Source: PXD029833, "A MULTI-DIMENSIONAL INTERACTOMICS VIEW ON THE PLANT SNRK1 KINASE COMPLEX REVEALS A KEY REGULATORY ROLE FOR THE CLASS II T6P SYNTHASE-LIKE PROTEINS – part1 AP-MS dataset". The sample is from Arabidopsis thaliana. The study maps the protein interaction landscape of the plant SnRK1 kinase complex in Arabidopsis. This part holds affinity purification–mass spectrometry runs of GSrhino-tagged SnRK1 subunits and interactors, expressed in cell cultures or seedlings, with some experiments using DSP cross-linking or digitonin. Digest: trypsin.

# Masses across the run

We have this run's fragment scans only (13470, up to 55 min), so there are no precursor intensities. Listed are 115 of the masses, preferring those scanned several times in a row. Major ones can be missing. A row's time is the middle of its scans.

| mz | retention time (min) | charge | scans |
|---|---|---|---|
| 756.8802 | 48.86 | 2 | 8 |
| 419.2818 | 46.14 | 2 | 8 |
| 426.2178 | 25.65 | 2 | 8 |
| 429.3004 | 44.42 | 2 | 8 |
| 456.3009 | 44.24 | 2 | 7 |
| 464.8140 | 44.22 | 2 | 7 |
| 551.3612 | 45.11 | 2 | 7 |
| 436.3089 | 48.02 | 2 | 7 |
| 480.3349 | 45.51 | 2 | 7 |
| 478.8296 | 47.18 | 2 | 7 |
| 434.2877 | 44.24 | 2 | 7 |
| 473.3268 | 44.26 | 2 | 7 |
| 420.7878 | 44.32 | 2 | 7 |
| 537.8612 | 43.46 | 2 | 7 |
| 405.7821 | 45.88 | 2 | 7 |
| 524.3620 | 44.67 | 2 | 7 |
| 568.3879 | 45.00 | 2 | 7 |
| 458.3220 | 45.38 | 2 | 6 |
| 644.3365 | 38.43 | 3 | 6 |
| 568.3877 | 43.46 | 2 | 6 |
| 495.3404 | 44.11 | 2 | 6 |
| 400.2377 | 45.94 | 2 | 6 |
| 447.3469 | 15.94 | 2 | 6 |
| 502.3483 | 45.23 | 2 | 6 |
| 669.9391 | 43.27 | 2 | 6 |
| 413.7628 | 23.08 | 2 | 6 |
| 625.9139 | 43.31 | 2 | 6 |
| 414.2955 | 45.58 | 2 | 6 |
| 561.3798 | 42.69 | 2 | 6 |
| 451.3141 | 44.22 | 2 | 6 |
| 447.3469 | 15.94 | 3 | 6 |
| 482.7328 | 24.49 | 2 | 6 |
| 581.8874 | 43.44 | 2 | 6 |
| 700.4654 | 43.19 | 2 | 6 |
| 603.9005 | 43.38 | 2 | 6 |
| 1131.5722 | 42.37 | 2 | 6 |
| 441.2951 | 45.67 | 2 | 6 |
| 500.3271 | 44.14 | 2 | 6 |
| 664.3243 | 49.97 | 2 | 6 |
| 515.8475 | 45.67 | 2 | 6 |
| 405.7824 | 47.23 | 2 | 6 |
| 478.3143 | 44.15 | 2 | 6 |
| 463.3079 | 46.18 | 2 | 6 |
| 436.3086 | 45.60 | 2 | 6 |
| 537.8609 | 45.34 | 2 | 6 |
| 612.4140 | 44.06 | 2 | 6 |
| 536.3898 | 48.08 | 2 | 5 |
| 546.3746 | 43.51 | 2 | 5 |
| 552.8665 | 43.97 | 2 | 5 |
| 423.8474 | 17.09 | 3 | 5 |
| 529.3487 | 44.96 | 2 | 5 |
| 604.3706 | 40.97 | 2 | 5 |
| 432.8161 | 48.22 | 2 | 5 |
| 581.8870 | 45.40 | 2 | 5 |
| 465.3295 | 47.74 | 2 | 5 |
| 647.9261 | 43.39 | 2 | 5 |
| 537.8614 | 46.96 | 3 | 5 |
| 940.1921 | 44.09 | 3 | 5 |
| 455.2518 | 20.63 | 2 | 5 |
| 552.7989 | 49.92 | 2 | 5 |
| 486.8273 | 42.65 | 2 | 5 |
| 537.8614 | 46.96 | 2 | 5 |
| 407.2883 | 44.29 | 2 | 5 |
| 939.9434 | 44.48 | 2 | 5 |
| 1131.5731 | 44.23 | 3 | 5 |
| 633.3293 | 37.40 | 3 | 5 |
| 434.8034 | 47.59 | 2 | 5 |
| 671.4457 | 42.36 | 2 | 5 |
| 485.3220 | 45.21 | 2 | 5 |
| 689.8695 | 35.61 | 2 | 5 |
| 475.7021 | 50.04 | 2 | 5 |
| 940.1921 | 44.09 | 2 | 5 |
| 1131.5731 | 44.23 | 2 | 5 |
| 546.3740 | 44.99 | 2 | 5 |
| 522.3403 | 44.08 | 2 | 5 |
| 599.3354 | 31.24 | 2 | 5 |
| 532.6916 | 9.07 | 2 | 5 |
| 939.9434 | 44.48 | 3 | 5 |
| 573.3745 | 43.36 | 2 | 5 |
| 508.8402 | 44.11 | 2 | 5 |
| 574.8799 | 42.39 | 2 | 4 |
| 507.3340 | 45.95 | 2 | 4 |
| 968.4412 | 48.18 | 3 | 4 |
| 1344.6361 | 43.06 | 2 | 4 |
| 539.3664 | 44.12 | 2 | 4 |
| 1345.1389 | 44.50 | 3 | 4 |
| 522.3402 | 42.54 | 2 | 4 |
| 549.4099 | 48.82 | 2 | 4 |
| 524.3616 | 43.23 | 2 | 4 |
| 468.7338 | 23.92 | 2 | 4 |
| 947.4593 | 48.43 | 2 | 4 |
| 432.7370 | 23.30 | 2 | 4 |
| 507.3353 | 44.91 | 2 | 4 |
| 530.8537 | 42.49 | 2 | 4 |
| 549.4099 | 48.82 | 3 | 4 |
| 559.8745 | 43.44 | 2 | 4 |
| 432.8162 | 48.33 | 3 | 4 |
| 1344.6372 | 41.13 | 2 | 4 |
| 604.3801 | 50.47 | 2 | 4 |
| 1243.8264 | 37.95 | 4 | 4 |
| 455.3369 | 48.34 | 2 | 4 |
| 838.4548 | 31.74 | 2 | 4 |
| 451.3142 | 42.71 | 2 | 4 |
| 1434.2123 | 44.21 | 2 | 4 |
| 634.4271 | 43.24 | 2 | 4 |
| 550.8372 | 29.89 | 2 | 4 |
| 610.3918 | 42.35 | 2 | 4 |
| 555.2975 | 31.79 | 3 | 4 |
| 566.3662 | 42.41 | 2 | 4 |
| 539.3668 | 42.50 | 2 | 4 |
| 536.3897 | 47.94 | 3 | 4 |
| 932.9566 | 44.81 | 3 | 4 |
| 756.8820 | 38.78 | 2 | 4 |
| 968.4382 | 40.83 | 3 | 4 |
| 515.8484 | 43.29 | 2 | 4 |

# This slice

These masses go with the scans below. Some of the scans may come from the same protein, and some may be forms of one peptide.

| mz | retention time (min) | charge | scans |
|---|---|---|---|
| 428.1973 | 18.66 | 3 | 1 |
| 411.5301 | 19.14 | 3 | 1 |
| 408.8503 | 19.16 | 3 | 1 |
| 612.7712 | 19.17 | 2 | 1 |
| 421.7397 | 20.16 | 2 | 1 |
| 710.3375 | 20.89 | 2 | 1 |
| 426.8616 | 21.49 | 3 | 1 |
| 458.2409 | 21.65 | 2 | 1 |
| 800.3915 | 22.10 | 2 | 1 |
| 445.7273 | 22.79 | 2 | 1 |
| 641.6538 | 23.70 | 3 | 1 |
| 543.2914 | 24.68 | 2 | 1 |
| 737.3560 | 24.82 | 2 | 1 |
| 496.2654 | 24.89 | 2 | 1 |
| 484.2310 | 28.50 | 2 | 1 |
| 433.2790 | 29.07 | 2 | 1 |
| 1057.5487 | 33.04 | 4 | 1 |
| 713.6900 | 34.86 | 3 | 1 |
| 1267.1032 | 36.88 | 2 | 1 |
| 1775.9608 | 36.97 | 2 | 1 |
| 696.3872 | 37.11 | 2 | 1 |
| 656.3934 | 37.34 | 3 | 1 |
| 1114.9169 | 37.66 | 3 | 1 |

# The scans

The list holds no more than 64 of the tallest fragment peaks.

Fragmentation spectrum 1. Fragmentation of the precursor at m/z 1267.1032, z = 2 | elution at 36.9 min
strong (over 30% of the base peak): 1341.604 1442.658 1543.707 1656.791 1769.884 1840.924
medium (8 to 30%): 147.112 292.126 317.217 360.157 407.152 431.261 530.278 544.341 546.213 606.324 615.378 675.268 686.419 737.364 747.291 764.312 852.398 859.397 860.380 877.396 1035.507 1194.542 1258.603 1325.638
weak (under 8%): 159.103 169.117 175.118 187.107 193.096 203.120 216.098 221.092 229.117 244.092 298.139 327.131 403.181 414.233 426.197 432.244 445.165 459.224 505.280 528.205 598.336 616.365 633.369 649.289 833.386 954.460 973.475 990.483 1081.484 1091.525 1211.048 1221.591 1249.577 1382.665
Best candidate: DSQNTFALLTTFNEVDMTNLMK
Confidence: very high
Fragment assignments: 147.11 = y1 | 505.28 = y4 | 606.32 = y5 | 737.36 = y6 | 852.40 = y7 | 1194.54 = y10 | 1341.60 = y11 | 1442.66 = y12 | 1543.71 = y13 | 1656.79 = y14 | 1769.88 = y15 | 1840.92 = y16 | 445.17 = b4 | 546.21 = b5 | 764.31 = b7 | 877.40 = b8 | 990.48 = b9 | 1091.53 = b10 | 528.21 = b5-H2O | 675.27 = b6-H2O | 747.29 = b7-NH3 | 859.40 = b8-H2O | 860.38 = b8-NH3 | 216.10 = int(SQ) | 229.12 = int(EV) | 244.09 = int(NE)

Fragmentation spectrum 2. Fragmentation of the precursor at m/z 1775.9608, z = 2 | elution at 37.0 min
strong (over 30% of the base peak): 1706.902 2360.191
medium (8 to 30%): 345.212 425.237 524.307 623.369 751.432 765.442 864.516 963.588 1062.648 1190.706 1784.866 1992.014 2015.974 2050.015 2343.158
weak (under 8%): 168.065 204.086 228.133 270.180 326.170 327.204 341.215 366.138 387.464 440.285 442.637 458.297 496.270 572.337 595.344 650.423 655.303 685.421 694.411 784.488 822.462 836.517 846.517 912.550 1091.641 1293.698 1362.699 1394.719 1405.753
Best candidate: VGLVAPIDVVVQPGNTGLDPSQTSFFQVLNIPTK
Confidence: very high
Fragment assignments: 345.21 = y3 | 458.30 = y4 | 572.34 = y5 | 685.42 = y6 | 784.49 = y7 | 912.55 = y8 | 1706.90 = y15 | 1992.01 = y18 | 270.18 = b3 | 440.29 = b5 | 650.42 = b7 | 765.44 = b8 | 864.52 = b9 | 963.59 = b10 | 1062.65 = b11 | 1190.71 = b12 | 327.20 = y3-H2O | 836.52 = a9 | 228.13 = int(VQ) | 326.17 = int(PID) | 341.22 = int(QVL) | 425.24 = int(PIDV) | 524.31 = int(PIDVV) | 623.37 = int(PIDVVV)

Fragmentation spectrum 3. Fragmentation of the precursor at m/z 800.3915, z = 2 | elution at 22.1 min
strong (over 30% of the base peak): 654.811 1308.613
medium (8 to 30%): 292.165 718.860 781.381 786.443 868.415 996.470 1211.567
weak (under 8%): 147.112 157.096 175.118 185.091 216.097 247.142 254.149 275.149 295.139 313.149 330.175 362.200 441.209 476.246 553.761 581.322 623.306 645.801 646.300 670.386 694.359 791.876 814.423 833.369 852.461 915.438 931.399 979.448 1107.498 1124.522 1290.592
Best candidate: YKPSQQSSAFNSGAK
Confidence: very high
Fragment assignments: 147.11 = y1 | 362.20 = y4 | 623.31 = y6 | 694.36 = y7 | 781.38 = y8 | 868.42 = y9 | 996.47 = y10 | 1211.57 = y12 | 1308.61 = y13 | 654.81 = y13++ | 718.86 = y14++ | 292.17 = b2 | 476.25 = b4 | 1124.52 = b10 | 979.45 = y10-NH3 | 1290.59 = y13-H2O | 645.80 = y13-H2O++ | 646.30 = y13-NH3++ | 1107.50 = b10-NH3 | 553.76 = b10-H2O++ | 791.88 = prec-NH3++ | 157.10 = int(PS-CO) | 185.09 = int(PS) | 216.10 = int(SQ) | 295.14 = int(PSQ-H2O) | 313.15 = int(PSQ) | 441.21 = int(PSQQ)

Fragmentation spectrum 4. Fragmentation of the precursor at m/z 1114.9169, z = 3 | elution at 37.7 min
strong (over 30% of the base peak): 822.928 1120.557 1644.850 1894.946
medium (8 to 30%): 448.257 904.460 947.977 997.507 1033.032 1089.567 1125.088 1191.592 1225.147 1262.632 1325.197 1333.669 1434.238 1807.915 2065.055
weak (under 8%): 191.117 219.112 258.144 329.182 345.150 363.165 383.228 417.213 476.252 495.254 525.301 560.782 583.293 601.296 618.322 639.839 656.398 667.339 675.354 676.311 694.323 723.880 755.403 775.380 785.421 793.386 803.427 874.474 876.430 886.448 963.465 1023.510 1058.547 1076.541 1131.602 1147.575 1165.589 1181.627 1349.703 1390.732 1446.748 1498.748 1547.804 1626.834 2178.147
Best candidate: FASGISMVTSLALAVSYPTLAAAPHMFINAYK
Confidence: very high
Fragment assignments: 495.25 = y4 | 755.40 = y6 | 886.45 = y7 | 1023.51 = y8 | 1120.56 = y9 | 560.78 = y9++ | 1191.59 = y10 | 1262.63 = y11 | 1333.67 = y12 | 667.34 = y12++ | 1446.75 = y13 | 723.88 = y13++ | 1547.80 = y14 | 1644.85 = y15 | 822.93 = y15++ | 1807.92 = y16 | 904.46 = y16++ | 1894.95 = y17 | 947.98 = y17++ | 997.51 = y18++ | 2065.06 = y19 | 1033.03 = y19++ | 2178.15 = y20 | 1089.57 = y20++ | 1125.09 = y21++ | 1181.63 = y22++ | 1225.15 = y23++ | 1325.20 = y25++ | 1390.73 = y26++ | 1434.24 = y27++ | 219.11 = b2 | 363.17 = b4 | 476.25 = b5 | 694.32 = b7 | 793.39 = b8 | 1165.59 = b12 | 1349.70 = b14 | 1626.83 = y15-H2O | 345.15 = b4-H2O | 676.31 = b7-H2O | 775.38 = b8-H2O | 876.43 = b9-H2O | 963.47 = b10-H2O | 1076.54 = b11-H2O | 1147.58 = b12-H2O | 191.12 = a2 | 448.26 = a5 | 258.14 = int(SGI) | 329.18 = int(ASGI) | 383.23 = int(PTLA) | 525.30 = int(PTLAAA)

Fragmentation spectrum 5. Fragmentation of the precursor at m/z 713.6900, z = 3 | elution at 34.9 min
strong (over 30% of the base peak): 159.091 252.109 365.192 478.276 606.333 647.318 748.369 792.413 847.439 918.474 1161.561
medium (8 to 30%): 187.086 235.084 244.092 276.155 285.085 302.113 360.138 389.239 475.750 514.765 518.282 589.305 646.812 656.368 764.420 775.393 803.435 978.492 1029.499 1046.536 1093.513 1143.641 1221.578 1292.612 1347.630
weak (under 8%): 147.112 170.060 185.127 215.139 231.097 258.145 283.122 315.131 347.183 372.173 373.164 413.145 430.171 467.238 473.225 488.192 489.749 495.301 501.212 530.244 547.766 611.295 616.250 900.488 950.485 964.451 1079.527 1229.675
Best candidate: NHLIQWWDQAVTEELEK
Confidence: very high
Fragment assignments: 147.11 = y1 | 276.16 = y2 | 389.24 = y3 | 518.28 = y4 | 647.32 = y5 | 748.37 = y6 | 847.44 = y7 | 918.47 = y8 | 1046.54 = y9 | 1161.56 = y10 | 1347.63 = y11 | 252.11 = b2 | 365.19 = b3 | 478.28 = b4 | 606.33 = b5 | 792.41 = b6 | 978.49 = b7 | 489.75 = b7++ | 1093.51 = b8 | 1221.58 = b9 | 611.30 = b9++ | 1292.61 = b10 | 646.81 = b10++ | 258.15 = y2-H2O | 1029.50 = y9-NH3 | 514.77 = y9-H2O++ | 235.08 = b2-NH3 | 347.18 = b3-H2O | 589.31 = b5-NH3 | 775.39 = b6-NH3 | 764.42 = a6 | 231.10 = int(TE) | 244.09 = int(DQ) | 302.11 = int(WD) | 315.13 = int(DQA) | 360.14 = int(TEE) | 372.17 = int(EEL) | 373.16 = int(WW) | 430.17 = int(WDQ) | 473.23 = int(TEEL) | 488.19 = int(WWD) | 501.21 = int(WDQA) | 616.25 = int(QWWD) | 159.09 = immonium W

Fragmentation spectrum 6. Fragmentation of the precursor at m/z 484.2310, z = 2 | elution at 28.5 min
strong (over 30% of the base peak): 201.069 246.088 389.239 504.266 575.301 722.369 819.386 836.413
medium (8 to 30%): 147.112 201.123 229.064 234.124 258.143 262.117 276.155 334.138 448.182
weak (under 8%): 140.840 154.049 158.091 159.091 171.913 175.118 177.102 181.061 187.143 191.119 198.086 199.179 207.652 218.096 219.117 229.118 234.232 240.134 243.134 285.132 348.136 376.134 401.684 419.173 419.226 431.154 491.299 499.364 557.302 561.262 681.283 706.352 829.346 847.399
Best candidate: MNFADIEK
Confidence: very high
Fragment assignments: 147.11 = y1 | 276.16 = y2 | 389.24 = y3 | 504.27 = y4 | 575.30 = y5 | 722.37 = y6 | 836.41 = y7 | 246.09 = b2 | 258.14 = y2-H2O | 819.39 = y7-NH3 | 229.06 = b2-NH3 | 376.13 = b3-NH3 | 218.10 = a2 | 201.12 = int(DI-CO) | 229.12 = int(DI) | 234.12 = int(NF-CO) | 243.13 = int(IE) | 262.12 = int(NF) | 334.14 = int(FAD) | 448.18 = int(NFAD)

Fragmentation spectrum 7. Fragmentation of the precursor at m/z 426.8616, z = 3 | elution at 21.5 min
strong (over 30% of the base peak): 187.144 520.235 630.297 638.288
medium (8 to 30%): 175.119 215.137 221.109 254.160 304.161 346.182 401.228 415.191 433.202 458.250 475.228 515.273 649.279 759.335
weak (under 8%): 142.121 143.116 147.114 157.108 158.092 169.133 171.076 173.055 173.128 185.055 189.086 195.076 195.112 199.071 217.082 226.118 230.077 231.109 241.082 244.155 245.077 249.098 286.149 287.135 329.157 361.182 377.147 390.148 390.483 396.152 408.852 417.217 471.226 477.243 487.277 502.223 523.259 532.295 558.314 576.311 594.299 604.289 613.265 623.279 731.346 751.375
Best candidate: RPFGGDESEER
Confidence: very high
Fragment assignments: 175.12 = y1 | 304.16 = y2 | 433.20 = y3 | 520.24 = y4 | 649.28 = y5 | 254.16 = b2 | 401.23 = b3 | 458.25 = b4 | 515.27 = b5 | 630.30 = b6 | 759.34 = b7 | 157.11 = y1-H2O | 158.09 = y1-NH3 | 286.15 = y2-H2O | 287.14 = y2-NH3 | 415.19 = y3-H2O | 502.22 = y4-H2O | 613.27 = b6-NH3 | 487.28 = a5 | 731.35 = a7 | 173.06 = int(GD) | 189.09 = int(ES-CO) | 199.07 = int(ES-H2O) | 217.08 = int(ES) | 230.08 = int(GGD) | 245.08 = int(DE) | 377.15 = int(FGGD)

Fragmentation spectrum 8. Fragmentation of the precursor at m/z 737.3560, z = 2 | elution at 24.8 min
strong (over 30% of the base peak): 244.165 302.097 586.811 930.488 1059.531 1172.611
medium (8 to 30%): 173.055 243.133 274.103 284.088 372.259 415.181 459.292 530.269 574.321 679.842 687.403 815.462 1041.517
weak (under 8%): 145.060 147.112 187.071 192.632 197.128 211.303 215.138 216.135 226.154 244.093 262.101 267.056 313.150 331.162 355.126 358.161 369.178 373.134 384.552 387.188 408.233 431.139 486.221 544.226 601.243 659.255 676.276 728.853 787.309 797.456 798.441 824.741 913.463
Best candidate: DGEIEDQLDSKPK
Confidence: very high
Fragment assignments: 147.11 = y1 | 244.17 = y2 | 372.26 = y3 | 459.29 = y4 | 574.32 = y5 | 687.40 = y6 | 815.46 = y7 | 408.23 = y7++ | 930.49 = y8 | 1059.53 = y9 | 530.27 = y9++ | 1172.61 = y10 | 586.81 = y10++ | 679.84 = y12++ | 173.06 = b2 | 302.10 = b3 | 415.18 = b4 | 544.23 = b5 | 659.26 = b6 | 787.31 = b7 | 226.15 = y2-H2O | 797.46 = y7-H2O | 798.44 = y7-NH3 | 913.46 = y8-NH3 | 1041.52 = y9-H2O | 284.09 = b3-H2O | 145.06 = a2 | 274.10 = a3 | 387.19 = a4 | 187.07 = int(GE) | 215.14 = int(EI-CO) | 216.14 = int(SK) | 243.13 = int(EI) | 244.09 = int(DQ) | 313.15 = int(DSK-H2O) | 331.16 = int(DSK) | 355.13 = int(EDQ-H2O) | 358.16 = int(IED) | 373.13 = int(EDQ) | 486.22 = int(IEDQ)

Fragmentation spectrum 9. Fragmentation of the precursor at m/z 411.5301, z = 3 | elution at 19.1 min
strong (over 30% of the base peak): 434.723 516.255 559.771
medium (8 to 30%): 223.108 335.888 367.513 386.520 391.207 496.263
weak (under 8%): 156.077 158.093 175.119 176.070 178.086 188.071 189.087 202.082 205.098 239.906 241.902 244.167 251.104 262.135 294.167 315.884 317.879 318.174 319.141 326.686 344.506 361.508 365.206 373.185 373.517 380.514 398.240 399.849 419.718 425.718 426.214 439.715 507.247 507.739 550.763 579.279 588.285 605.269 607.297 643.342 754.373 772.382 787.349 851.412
Best candidate: GGSYSERPHSR
Confidence: very high
Fragment assignments: 175.12 = y1 | 496.26 = y4 | 326.69 = y5++ | 391.21 = y6++ | 434.72 = y7++ | 516.26 = y8++ | 344.51 = y8+++ | 559.77 = y9++ | 373.52 = y9+++ | 588.29 = y10++ | 202.08 = b3 | 158.09 = y1-NH3 | 318.17 = y5-NH3++ | 851.41 = y7-NH3 | 425.72 = y7-H2O++ | 426.21 = y7-NH3++ | 507.25 = y8-H2O++ | 507.74 = y8-NH3++ | 550.76 = y9-H2O++ | 579.28 = y10-H2O++ | 223.11 = int(SY-CO) | 251.10 = int(SY) | 373.19 = int(SER)

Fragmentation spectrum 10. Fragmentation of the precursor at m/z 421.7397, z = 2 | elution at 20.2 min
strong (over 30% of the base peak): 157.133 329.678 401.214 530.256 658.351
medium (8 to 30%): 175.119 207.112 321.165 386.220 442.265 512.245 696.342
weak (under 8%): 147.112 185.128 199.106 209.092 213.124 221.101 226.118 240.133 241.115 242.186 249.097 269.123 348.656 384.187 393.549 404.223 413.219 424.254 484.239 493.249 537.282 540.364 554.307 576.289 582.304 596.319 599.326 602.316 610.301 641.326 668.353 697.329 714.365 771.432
Best candidate: ALKEPER
Confidence: very high
Fragment assignments: 175.12 = y1 | 401.21 = y3 | 530.26 = y4 | 658.35 = y5 | 329.68 = y5++ | 771.43 = y6 | 386.22 = y6++ | 185.13 = b2 | 442.27 = b4 | 668.35 = b6 | 384.19 = y3-NH3 | 512.25 = y4-H2O | 641.33 = y5-NH3 | 321.17 = y5-NH3++ | 424.25 = b4-H2O | 213.12 = b4-NH3++ | 157.13 = a2 | 242.19 = int(LK) | 484.24 = int(KEPE)

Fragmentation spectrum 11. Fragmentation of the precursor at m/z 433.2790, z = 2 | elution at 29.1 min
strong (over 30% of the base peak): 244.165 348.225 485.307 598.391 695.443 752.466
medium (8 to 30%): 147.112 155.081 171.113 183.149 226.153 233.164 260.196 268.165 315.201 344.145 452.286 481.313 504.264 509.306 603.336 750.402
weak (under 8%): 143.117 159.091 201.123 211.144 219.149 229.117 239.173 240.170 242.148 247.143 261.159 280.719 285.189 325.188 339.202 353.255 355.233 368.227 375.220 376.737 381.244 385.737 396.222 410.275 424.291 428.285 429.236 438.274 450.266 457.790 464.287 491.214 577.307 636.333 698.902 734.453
Best candidate: IGPLGLAPK
Confidence: very high
Fragment assignments: 147.11 = y1 | 244.17 = y2 | 315.20 = y3 | 428.29 = y4 | 485.31 = y5 | 598.39 = y6 | 695.44 = y7 | 348.23 = y7++ | 752.47 = y8 | 376.74 = y8++ | 171.11 = b2 | 268.17 = b3 | 381.24 = b4 | 438.27 = b5 | 226.15 = y2-H2O | 410.28 = y4-H2O | 368.23 = y8-NH3++ | 143.12 = a2 | 240.17 = a3 | 353.26 = a4 | 155.08 = int(GP) | 183.15 = int(PL-CO) | 211.14 = int(PL) | 242.15 = int(GLA) | 325.19 = int(GPLG) | 339.20 = int(GLAP) | 355.23 = int(LGLA) | 452.29 = int(PLGLA)

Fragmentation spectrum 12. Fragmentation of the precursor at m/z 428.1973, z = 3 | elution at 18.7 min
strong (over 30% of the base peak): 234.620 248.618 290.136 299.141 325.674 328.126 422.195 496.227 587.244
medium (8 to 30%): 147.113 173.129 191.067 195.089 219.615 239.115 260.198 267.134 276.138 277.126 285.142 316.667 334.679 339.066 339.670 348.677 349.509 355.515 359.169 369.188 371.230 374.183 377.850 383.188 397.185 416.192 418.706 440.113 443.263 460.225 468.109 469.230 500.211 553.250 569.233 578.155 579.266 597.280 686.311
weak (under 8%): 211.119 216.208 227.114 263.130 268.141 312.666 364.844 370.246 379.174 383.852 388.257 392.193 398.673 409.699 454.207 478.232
Best candidate: SRDHTVSATHGD
Confidence: very high
Fragment assignments: 191.07 = y2 | 328.13 = y3 | 500.21 = y5 | 587.24 = y6 | 686.31 = y7 | 359.17 = b3 | 496.23 = b4 | 248.62 = b4++ | 597.28 = b5 | 299.14 = b5++ | 348.68 = b6++ | 392.19 = b7++ | 478.23 = b9++ | 569.23 = y6-H2O | 227.11 = b2-NH3 | 579.27 = b5-H2O | 290.14 = b5-H2O++ | 339.67 = b6-H2O++ | 383.19 = b7-H2O++ | 418.71 = b8-H2O++ | 469.23 = b9-H2O++ | 422.20 = prec-H2O+++ | 195.09 = int(HG) | 211.12 = int(HT-CO) | 239.12 = int(HT) | 397.19 = int(SATH)

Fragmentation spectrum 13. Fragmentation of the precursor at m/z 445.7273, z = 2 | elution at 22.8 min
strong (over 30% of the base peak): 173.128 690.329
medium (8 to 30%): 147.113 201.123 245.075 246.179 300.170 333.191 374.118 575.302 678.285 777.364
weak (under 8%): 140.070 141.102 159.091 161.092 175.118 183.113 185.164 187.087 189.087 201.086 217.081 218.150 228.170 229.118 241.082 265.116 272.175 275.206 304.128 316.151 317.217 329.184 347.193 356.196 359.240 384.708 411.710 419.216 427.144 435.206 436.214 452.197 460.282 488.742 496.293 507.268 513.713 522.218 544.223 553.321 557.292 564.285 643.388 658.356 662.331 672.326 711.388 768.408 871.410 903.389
Best candidate: LDSDIEAK
Confidence: high
Other possibilities: IDSDIEAK (very low)
Leucine and isoleucine cannot be told apart here.
Fragment assignments (first sequence): 147.11 = y1 | 218.15 = y2 | 347.19 = y3 | 460.28 = y4 | 575.30 = y5 | 662.33 = y6 | 777.36 = y7 | 229.12 = b2 | 316.15 = b3 | 329.18 = y3-H2O | 557.29 = y5-H2O | 201.12 = a2

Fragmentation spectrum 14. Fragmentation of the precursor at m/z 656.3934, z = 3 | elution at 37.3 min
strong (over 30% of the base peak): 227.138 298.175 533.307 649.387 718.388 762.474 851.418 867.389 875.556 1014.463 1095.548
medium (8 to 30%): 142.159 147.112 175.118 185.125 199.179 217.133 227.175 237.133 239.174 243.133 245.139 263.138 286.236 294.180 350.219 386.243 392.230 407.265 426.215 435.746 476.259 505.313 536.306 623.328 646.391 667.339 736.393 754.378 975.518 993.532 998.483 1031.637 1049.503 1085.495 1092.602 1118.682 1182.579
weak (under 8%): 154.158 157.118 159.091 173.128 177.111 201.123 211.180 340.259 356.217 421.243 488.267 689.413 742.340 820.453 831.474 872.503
Best candidate: VHLLDGTISGVLLLELFK
Confidence: very high
Fragment assignments: 147.11 = y1 | 294.18 = y2 | 407.27 = y3 | 536.31 = y4 | 649.39 = y5 | 762.47 = y6 | 875.56 = y7 | 1031.64 = y9 | 1118.68 = y10 | 237.13 = b2 | 350.22 = b3 | 736.39 = b7 | 993.53 = b10 | 1092.60 = b11 | 718.39 = b7-H2O | 831.47 = b8-H2O | 975.52 = b10-H2O | 488.27 = b10-H2O++ | 340.26 = int(LLL) | 356.22 = int(LLE)

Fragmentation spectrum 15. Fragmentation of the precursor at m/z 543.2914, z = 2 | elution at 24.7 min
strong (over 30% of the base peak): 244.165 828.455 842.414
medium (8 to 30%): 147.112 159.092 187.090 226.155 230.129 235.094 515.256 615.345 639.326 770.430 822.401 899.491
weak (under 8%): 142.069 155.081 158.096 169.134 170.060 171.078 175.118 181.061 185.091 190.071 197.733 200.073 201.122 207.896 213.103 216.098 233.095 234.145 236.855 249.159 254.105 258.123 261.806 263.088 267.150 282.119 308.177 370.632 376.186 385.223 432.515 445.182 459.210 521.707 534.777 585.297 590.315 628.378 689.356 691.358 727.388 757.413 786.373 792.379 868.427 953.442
Best candidate: WAAEIRDPK
Confidence: very high
Fragment assignments: 147.11 = y1 | 244.17 = y2 | 628.38 = y5 | 757.41 = y6 | 828.46 = y7 | 899.49 = y8 | 258.12 = b2 | 727.39 = b6 | 842.41 = b7 | 226.16 = y2-H2O | 230.13 = a2 | 534.78 = prec-NH3++ | 159.09 = immonium W
Apparently also in the isolation window: MMMTSGEAVK, 2+, precursor 542.74. Ions: 263.09 = b2 | 590.32 = y6 | 691.36 = y7 | 822.40 = y8 | 953.44 = y9

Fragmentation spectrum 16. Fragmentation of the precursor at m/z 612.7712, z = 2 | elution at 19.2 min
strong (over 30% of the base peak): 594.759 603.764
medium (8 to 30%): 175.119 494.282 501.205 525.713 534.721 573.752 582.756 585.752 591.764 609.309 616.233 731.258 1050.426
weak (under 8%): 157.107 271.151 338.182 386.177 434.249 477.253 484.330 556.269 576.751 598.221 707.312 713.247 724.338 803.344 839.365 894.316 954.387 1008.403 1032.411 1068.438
Best candidate: GGRDDDDYRR
Confidence: very high
Fragment assignments: 175.12 = y1 | 494.28 = y3 | 609.31 = y4 | 724.34 = y5 | 839.37 = y6 | 954.39 = y7 | 271.15 = b3 | 386.18 = b4 | 501.21 = b5 | 616.23 = b6 | 731.26 = b7 | 894.32 = b8 | 1050.43 = b9 | 525.71 = b9++ | 157.11 = y1-H2O | 477.25 = y3-NH3 | 707.31 = y5-NH3 | 598.22 = b6-H2O | 713.25 = b7-H2O | 1032.41 = b9-H2O | 603.76 = prec-H2O++

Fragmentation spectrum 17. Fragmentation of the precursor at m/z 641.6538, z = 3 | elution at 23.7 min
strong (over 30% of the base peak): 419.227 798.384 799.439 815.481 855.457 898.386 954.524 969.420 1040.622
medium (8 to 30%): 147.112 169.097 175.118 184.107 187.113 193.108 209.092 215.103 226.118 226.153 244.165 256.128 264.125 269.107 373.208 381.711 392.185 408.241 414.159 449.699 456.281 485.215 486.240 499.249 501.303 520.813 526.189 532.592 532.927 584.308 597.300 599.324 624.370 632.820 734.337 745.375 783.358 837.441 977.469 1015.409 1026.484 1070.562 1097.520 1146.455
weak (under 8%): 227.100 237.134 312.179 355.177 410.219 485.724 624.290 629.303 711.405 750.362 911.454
Best candidate: KVDLPASSGVAN[+0.9840]GESHPEK
Confidence: very high
Fragment assignments: 147.11 = y1 | 373.21 = y3 | 597.30 = y5 | 783.36 = y7 | 392.19 = y7++ | 898.39 = y8 | 449.70 = y8++ | 969.42 = y9 | 485.22 = y9++ | 734.34 = y15++ | 456.28 = b4 | 624.37 = b6 | 711.41 = b7 | 855.46 = b9 | 954.52 = b10 | 837.44 = b9-H2O | 419.23 = b9-H2O++ | 169.10 = int(PA) | 209.09 = int(PE-H2O) | 215.10 = int(VD) | 227.10 = int(PE) | 256.13 = int(PAS) | 499.25 = int(PASSGV)

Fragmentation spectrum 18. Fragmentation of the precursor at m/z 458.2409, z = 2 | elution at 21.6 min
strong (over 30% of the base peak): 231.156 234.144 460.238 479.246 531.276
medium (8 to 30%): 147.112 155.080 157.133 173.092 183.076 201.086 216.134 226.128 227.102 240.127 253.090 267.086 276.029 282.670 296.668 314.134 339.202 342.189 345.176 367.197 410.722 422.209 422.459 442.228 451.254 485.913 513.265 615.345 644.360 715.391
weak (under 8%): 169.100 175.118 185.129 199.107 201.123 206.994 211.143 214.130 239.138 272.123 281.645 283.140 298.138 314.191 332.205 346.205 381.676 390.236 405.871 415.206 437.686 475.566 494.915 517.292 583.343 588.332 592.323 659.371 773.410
Best candidate: EAAIAPESK
Confidence: very high
Fragment assignments: 147.11 = y1 | 234.14 = y2 | 460.24 = y4 | 531.28 = y5 | 644.36 = y6 | 715.39 = y7 | 201.09 = b2 | 272.12 = b3 | 216.13 = y2-H2O | 345.18 = y3-H2O | 442.23 = y4-H2O | 513.27 = y5-H2O | 183.08 = b2-H2O | 367.20 = b4-H2O | 173.09 = a2 | 157.13 = int(AI-CO) | 185.13 = int(AI) | 199.11 = int(PE-CO) | 227.10 = int(PE) | 298.14 = int(APE) | 314.13 = int(PES)

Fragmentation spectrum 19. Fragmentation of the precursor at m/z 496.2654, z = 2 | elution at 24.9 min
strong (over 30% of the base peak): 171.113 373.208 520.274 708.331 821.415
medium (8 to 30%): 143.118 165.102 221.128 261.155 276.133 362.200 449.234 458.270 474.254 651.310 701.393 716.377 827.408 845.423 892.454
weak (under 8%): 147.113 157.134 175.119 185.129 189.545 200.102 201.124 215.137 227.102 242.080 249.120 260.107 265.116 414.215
Best candidate: VALGMASTGGK
Confidence: very high
Fragment assignments: 147.11 = y1 | 261.16 = y3 | 362.20 = y4 | 449.23 = y5 | 520.27 = y6 | 651.31 = y7 | 708.33 = y8 | 821.42 = y9 | 892.45 = y10 | 171.11 = b2 | 845.42 = b10 | 827.41 = b10-H2O | 143.12 = a2 | 157.13 = int(AL-CO) | 185.13 = int(AL) | 260.11 = int(GMA)

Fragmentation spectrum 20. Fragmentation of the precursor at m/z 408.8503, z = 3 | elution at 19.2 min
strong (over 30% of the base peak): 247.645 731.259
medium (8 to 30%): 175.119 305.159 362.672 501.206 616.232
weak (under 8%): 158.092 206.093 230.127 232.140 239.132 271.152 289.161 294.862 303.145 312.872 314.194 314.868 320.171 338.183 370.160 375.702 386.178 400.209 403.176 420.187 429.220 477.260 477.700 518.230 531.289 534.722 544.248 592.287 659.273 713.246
The same neutral mass as scan 16, in a different charge state and at about the same time. The peaks in common include that scan's b3, b4, b5, b6, b7 and y1.
Best candidate: GGRDDDDYRR
Confidence: very high
Fragment assignments: 175.12 = y1 | 247.65 = y3++ | 305.16 = y4++ | 362.67 = y5++ | 420.19 = y6++ | 477.70 = y7++ | 271.15 = b3 | 386.18 = b4 | 501.21 = b5 | 616.23 = b6 | 731.26 = b7 | 158.09 = y1-NH3 | 314.19 = y2-NH3 | 477.26 = y3-NH3 | 239.13 = y3-NH3++ | 592.29 = y4-NH3 | 713.25 = b7-H2O | 403.18 = prec-NH3+++ | 320.17 = int(YR)

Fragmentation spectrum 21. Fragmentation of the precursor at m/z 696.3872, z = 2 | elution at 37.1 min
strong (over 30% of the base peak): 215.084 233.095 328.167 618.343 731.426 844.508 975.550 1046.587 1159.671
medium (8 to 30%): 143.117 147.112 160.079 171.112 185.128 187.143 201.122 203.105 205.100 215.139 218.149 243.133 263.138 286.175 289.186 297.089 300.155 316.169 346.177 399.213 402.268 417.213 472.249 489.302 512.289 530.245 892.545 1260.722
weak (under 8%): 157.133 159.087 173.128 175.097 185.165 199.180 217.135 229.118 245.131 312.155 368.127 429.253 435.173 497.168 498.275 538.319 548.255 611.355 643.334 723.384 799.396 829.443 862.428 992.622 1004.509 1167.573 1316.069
Best candidate: MTIAMLLESIAAK
Confidence: very high
Fragment assignments: 147.11 = y1 | 218.15 = y2 | 289.19 = y3 | 402.27 = y4 | 489.30 = y5 | 618.34 = y6 | 731.43 = y7 | 844.51 = y8 | 975.55 = y9 | 1046.59 = y10 | 1159.67 = y11 | 1260.72 = y12 | 233.10 = b2 | 346.18 = b3 | 417.21 = b4 | 548.26 = b5 | 201.12 = y2-NH3 | 215.08 = b2-H2O | 328.17 = b3-H2O | 530.25 = b5-H2O | 643.33 = b6-H2O | 205.10 = a2 | 157.13 = int(IA-CO) | 185.13 = int(IA) | 187.14 = int(TI-CO) | 215.14 = int(TI) | 217.14 = int(ML-CO) | 243.13 = int(LE) | 245.13 = int(ML) | 286.18 = int(TIA) | 316.17 = int(IAM) | 429.25 = int(IAML)

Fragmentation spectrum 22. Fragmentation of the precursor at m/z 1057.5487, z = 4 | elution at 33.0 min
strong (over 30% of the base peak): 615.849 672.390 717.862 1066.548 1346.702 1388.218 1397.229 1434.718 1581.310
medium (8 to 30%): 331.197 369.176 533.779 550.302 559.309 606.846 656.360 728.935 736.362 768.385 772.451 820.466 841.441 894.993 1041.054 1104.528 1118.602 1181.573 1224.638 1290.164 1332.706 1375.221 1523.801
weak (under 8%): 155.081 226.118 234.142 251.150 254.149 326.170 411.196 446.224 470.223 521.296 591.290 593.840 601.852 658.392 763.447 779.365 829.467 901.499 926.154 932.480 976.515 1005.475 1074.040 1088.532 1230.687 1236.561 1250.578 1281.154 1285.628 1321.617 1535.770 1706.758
Best candidate: LHNRPTISPTLLLSNMYQRPDMITPGVDPQGQPLDPSK
Confidence: very high
Fragment assignments: 234.14 = y2 | 331.20 = y3 | 446.22 = y4 | 559.31 = y5 | 656.36 = y6 | 841.44 = y8 | 1066.55 = y10 | 533.78 = y10++ | 1181.57 = y11 | 591.29 = y11++ | 1434.72 = y14 | 717.86 = y14++ | 1535.77 = y15 | 768.39 = y15++ | 1285.63 = y23++ | 251.15 = b2 | 521.30 = b4 | 1230.69 = b11 | 615.85 = b11++ | 672.39 = b12++ | 728.94 = b13++ | 772.45 = b14++ | 829.47 = b15++ | 894.99 = b16++ | 976.52 = b17++ | 1118.60 = b19++ | 1224.64 = b21++ | 1290.16 = b22++ | 1346.70 = b23++ | 1397.23 = b24++ | 1523.80 = b27++ | 1581.31 = b28++ | 901.50 = b8-H2O | 550.30 = b10-H2O++ | 606.85 = b11-H2O++ | 763.45 = b14-H2O++ | 820.47 = b15-H2O++ | 1281.15 = b22-H2O++ | 1388.22 = b24-H2O++ | 155.08 = int(PG) | 226.12 = int(PQ) | 254.15 = int(PGV) | 326.17 = int(PLD) | 369.18 = int(PGVD) | 411.20 = int(PQGQ)

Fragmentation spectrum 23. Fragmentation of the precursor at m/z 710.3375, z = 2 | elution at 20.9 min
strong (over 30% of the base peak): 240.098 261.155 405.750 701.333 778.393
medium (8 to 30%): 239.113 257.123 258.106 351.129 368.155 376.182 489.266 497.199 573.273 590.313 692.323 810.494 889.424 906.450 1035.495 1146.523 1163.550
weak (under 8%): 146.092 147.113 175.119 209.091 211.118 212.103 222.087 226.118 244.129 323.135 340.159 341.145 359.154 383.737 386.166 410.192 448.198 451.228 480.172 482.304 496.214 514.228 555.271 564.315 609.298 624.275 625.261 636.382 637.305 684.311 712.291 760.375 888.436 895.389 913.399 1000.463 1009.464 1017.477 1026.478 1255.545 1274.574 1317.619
Best candidate: QQQEQSTTLDNK
Confidence: very high
Fragment assignments: 147.11 = y1 | 261.16 = y2 | 376.18 = y3 | 489.27 = y4 | 590.31 = y5 | 778.39 = y7 | 906.45 = y8 | 1035.50 = y9 | 1163.55 = y10 | 257.12 = b2 | 514.23 = b4 | 244.13 = y2-NH3 | 359.15 = y3-NH3 | 760.38 = y7-H2O | 888.44 = y8-H2O | 889.42 = y8-NH3 | 1017.48 = y9-H2O | 1146.52 = y10-NH3 | 573.27 = y10-H2O++ | 1274.57 = y11-NH3 | 637.31 = y11-H2O++ | 239.11 = b2-H2O | 240.10 = b2-NH3 | 368.16 = b3-NH3 | 496.21 = b4-H2O | 497.20 = b4-NH3 | 624.28 = b5-H2O | 625.26 = b5-NH3 | 712.29 = b6-NH3 | 913.40 = b8-H2O | 1026.48 = b9-H2O | 1255.55 = b11-H2O | 701.33 = prec-H2O++ | 258.11 = int(QE) | 386.17 = int(QQE)

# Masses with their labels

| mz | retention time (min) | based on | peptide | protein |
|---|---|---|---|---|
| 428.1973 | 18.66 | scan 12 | SRDHTVSATHGD | EIF4A1 (or a close relative) |
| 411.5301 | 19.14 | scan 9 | GGSYSERPHSR | EIF4B2 |
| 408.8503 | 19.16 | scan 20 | GGRDDDDYRR | U2AF65A |
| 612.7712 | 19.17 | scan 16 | GGRDDDDYRR | U2AF65A |
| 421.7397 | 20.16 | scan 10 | ALKEPER | RPL12A (or a close relative) |
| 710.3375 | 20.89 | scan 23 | QQQEQSTTLDNK | U1-type domain-containing protein (Q8LFS1) |
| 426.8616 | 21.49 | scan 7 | RPFGGDESEER | ERF114 |
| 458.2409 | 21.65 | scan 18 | EAAIAPESK | EIF4B2 |
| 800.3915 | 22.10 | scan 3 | YKPSQQSSAFNSGAK | SKIP |
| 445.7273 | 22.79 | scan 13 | LDSDIEAK | EIF4B2 |
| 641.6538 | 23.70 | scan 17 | KVDLPASSGVAN[+0.9840]GESHPEK | U1-type domain-containing protein (Q8LFS1) |
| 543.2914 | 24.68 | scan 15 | WAAEIRDPK | ERF114 (or a close relative) |
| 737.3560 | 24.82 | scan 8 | DGEIEDQLDSKPK | U2AF65A |
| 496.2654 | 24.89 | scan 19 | VALGMASTGGK | SKIP |
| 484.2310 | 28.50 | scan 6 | MNFADIEK | At5g55070 |
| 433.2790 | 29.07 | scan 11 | IGPLGLAPK | RPL12A (or a close relative) |
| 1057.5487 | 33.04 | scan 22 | LHNRPTISPTLLLSNMYQRPDMITPGVDPQGQPLDPSK | U2AF35B |
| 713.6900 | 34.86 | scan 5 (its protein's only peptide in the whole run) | NHLIQWWDQAVTEELEK | T23E23.9 (Q9LRA1) (rests on one peptide) |
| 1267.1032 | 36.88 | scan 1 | DSQNTFALLTTFNEVDMTNLMK | At5g55070 (or a close relative) |
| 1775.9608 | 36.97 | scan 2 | VGLVAPIDVVVQPGNTGLDPSQTSFFQVLNIPTK | RPP0B (or a close relative) |
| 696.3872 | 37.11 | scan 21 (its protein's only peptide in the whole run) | MTIAMLLESIAAK | NRPA2 (rests on one peptide) |
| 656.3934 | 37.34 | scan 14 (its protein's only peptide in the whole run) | VHLLDGTISGVLLLELFK | NAGS1 (or a close relative) (rests on one peptide) |
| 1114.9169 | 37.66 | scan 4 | FASGISMVTSLALAVSYPTLAAAPHMFINAYK | RPP0B (or a close relative) |

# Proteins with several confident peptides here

- Scans 1 and 6: 2 peptides of Dihydrolipoyllysine-residue succinyltransferase component of 2-oxoglutarate dehydrogenase complex 1, mitochondrial (At5g55070, Q9FLQ4). These scans cover residues 253-274 and 349-356 of its 464 residues. 1 of the peptides could also come from a close relative.
- Scans 2 and 4: 2 peptides of Large ribosomal subunit protein uL10y (RPP0B, Q42112). These scans cover residues 115-148 and 217-248 of its 320 residues. Each could also come from a close relative.
- Scans 3 and 19: 2 peptides of SNW/SKI-interacting protein (SKIP, O80653). These scans cover residues 191-205 and 442-452 of its 613 residues.
- Scans 7 and 15: 2 peptides of Ethylene-responsive transcription factor ERF114 (ERF114, Q9FH54). These scans cover residues 5-15 and 101-109 of its 248 residues. 1 of the peptides could also come from a close relative.
- Scans 8, 16 and 20: 2 peptides of Splicing factor U2af large subunit A (U2AF65A, O23212). These scans cover residues 26-38 and 117-126 of its 573 residues.
- Scans 9, 13 and 18: 3 peptides of Eukaryotic translation initiation factor 4B2 (EIF4B2, Q9SAD7). These scans cover residues 315-322, 420-428 and 480-490 of its 549 residues.
- Scans 10 and 11: 2 peptides of Large ribosomal subunit protein uL11z (RPL12A, P50883). These scans cover residues 32-40 and 85-91 of its 166 residues. Each could also come from a close relative.
- Scans 17 and 23: 2 peptides of U1-type domain-containing protein (Q8LFS1). These scans cover residues 130-141 and 156-174 of its 275 residues.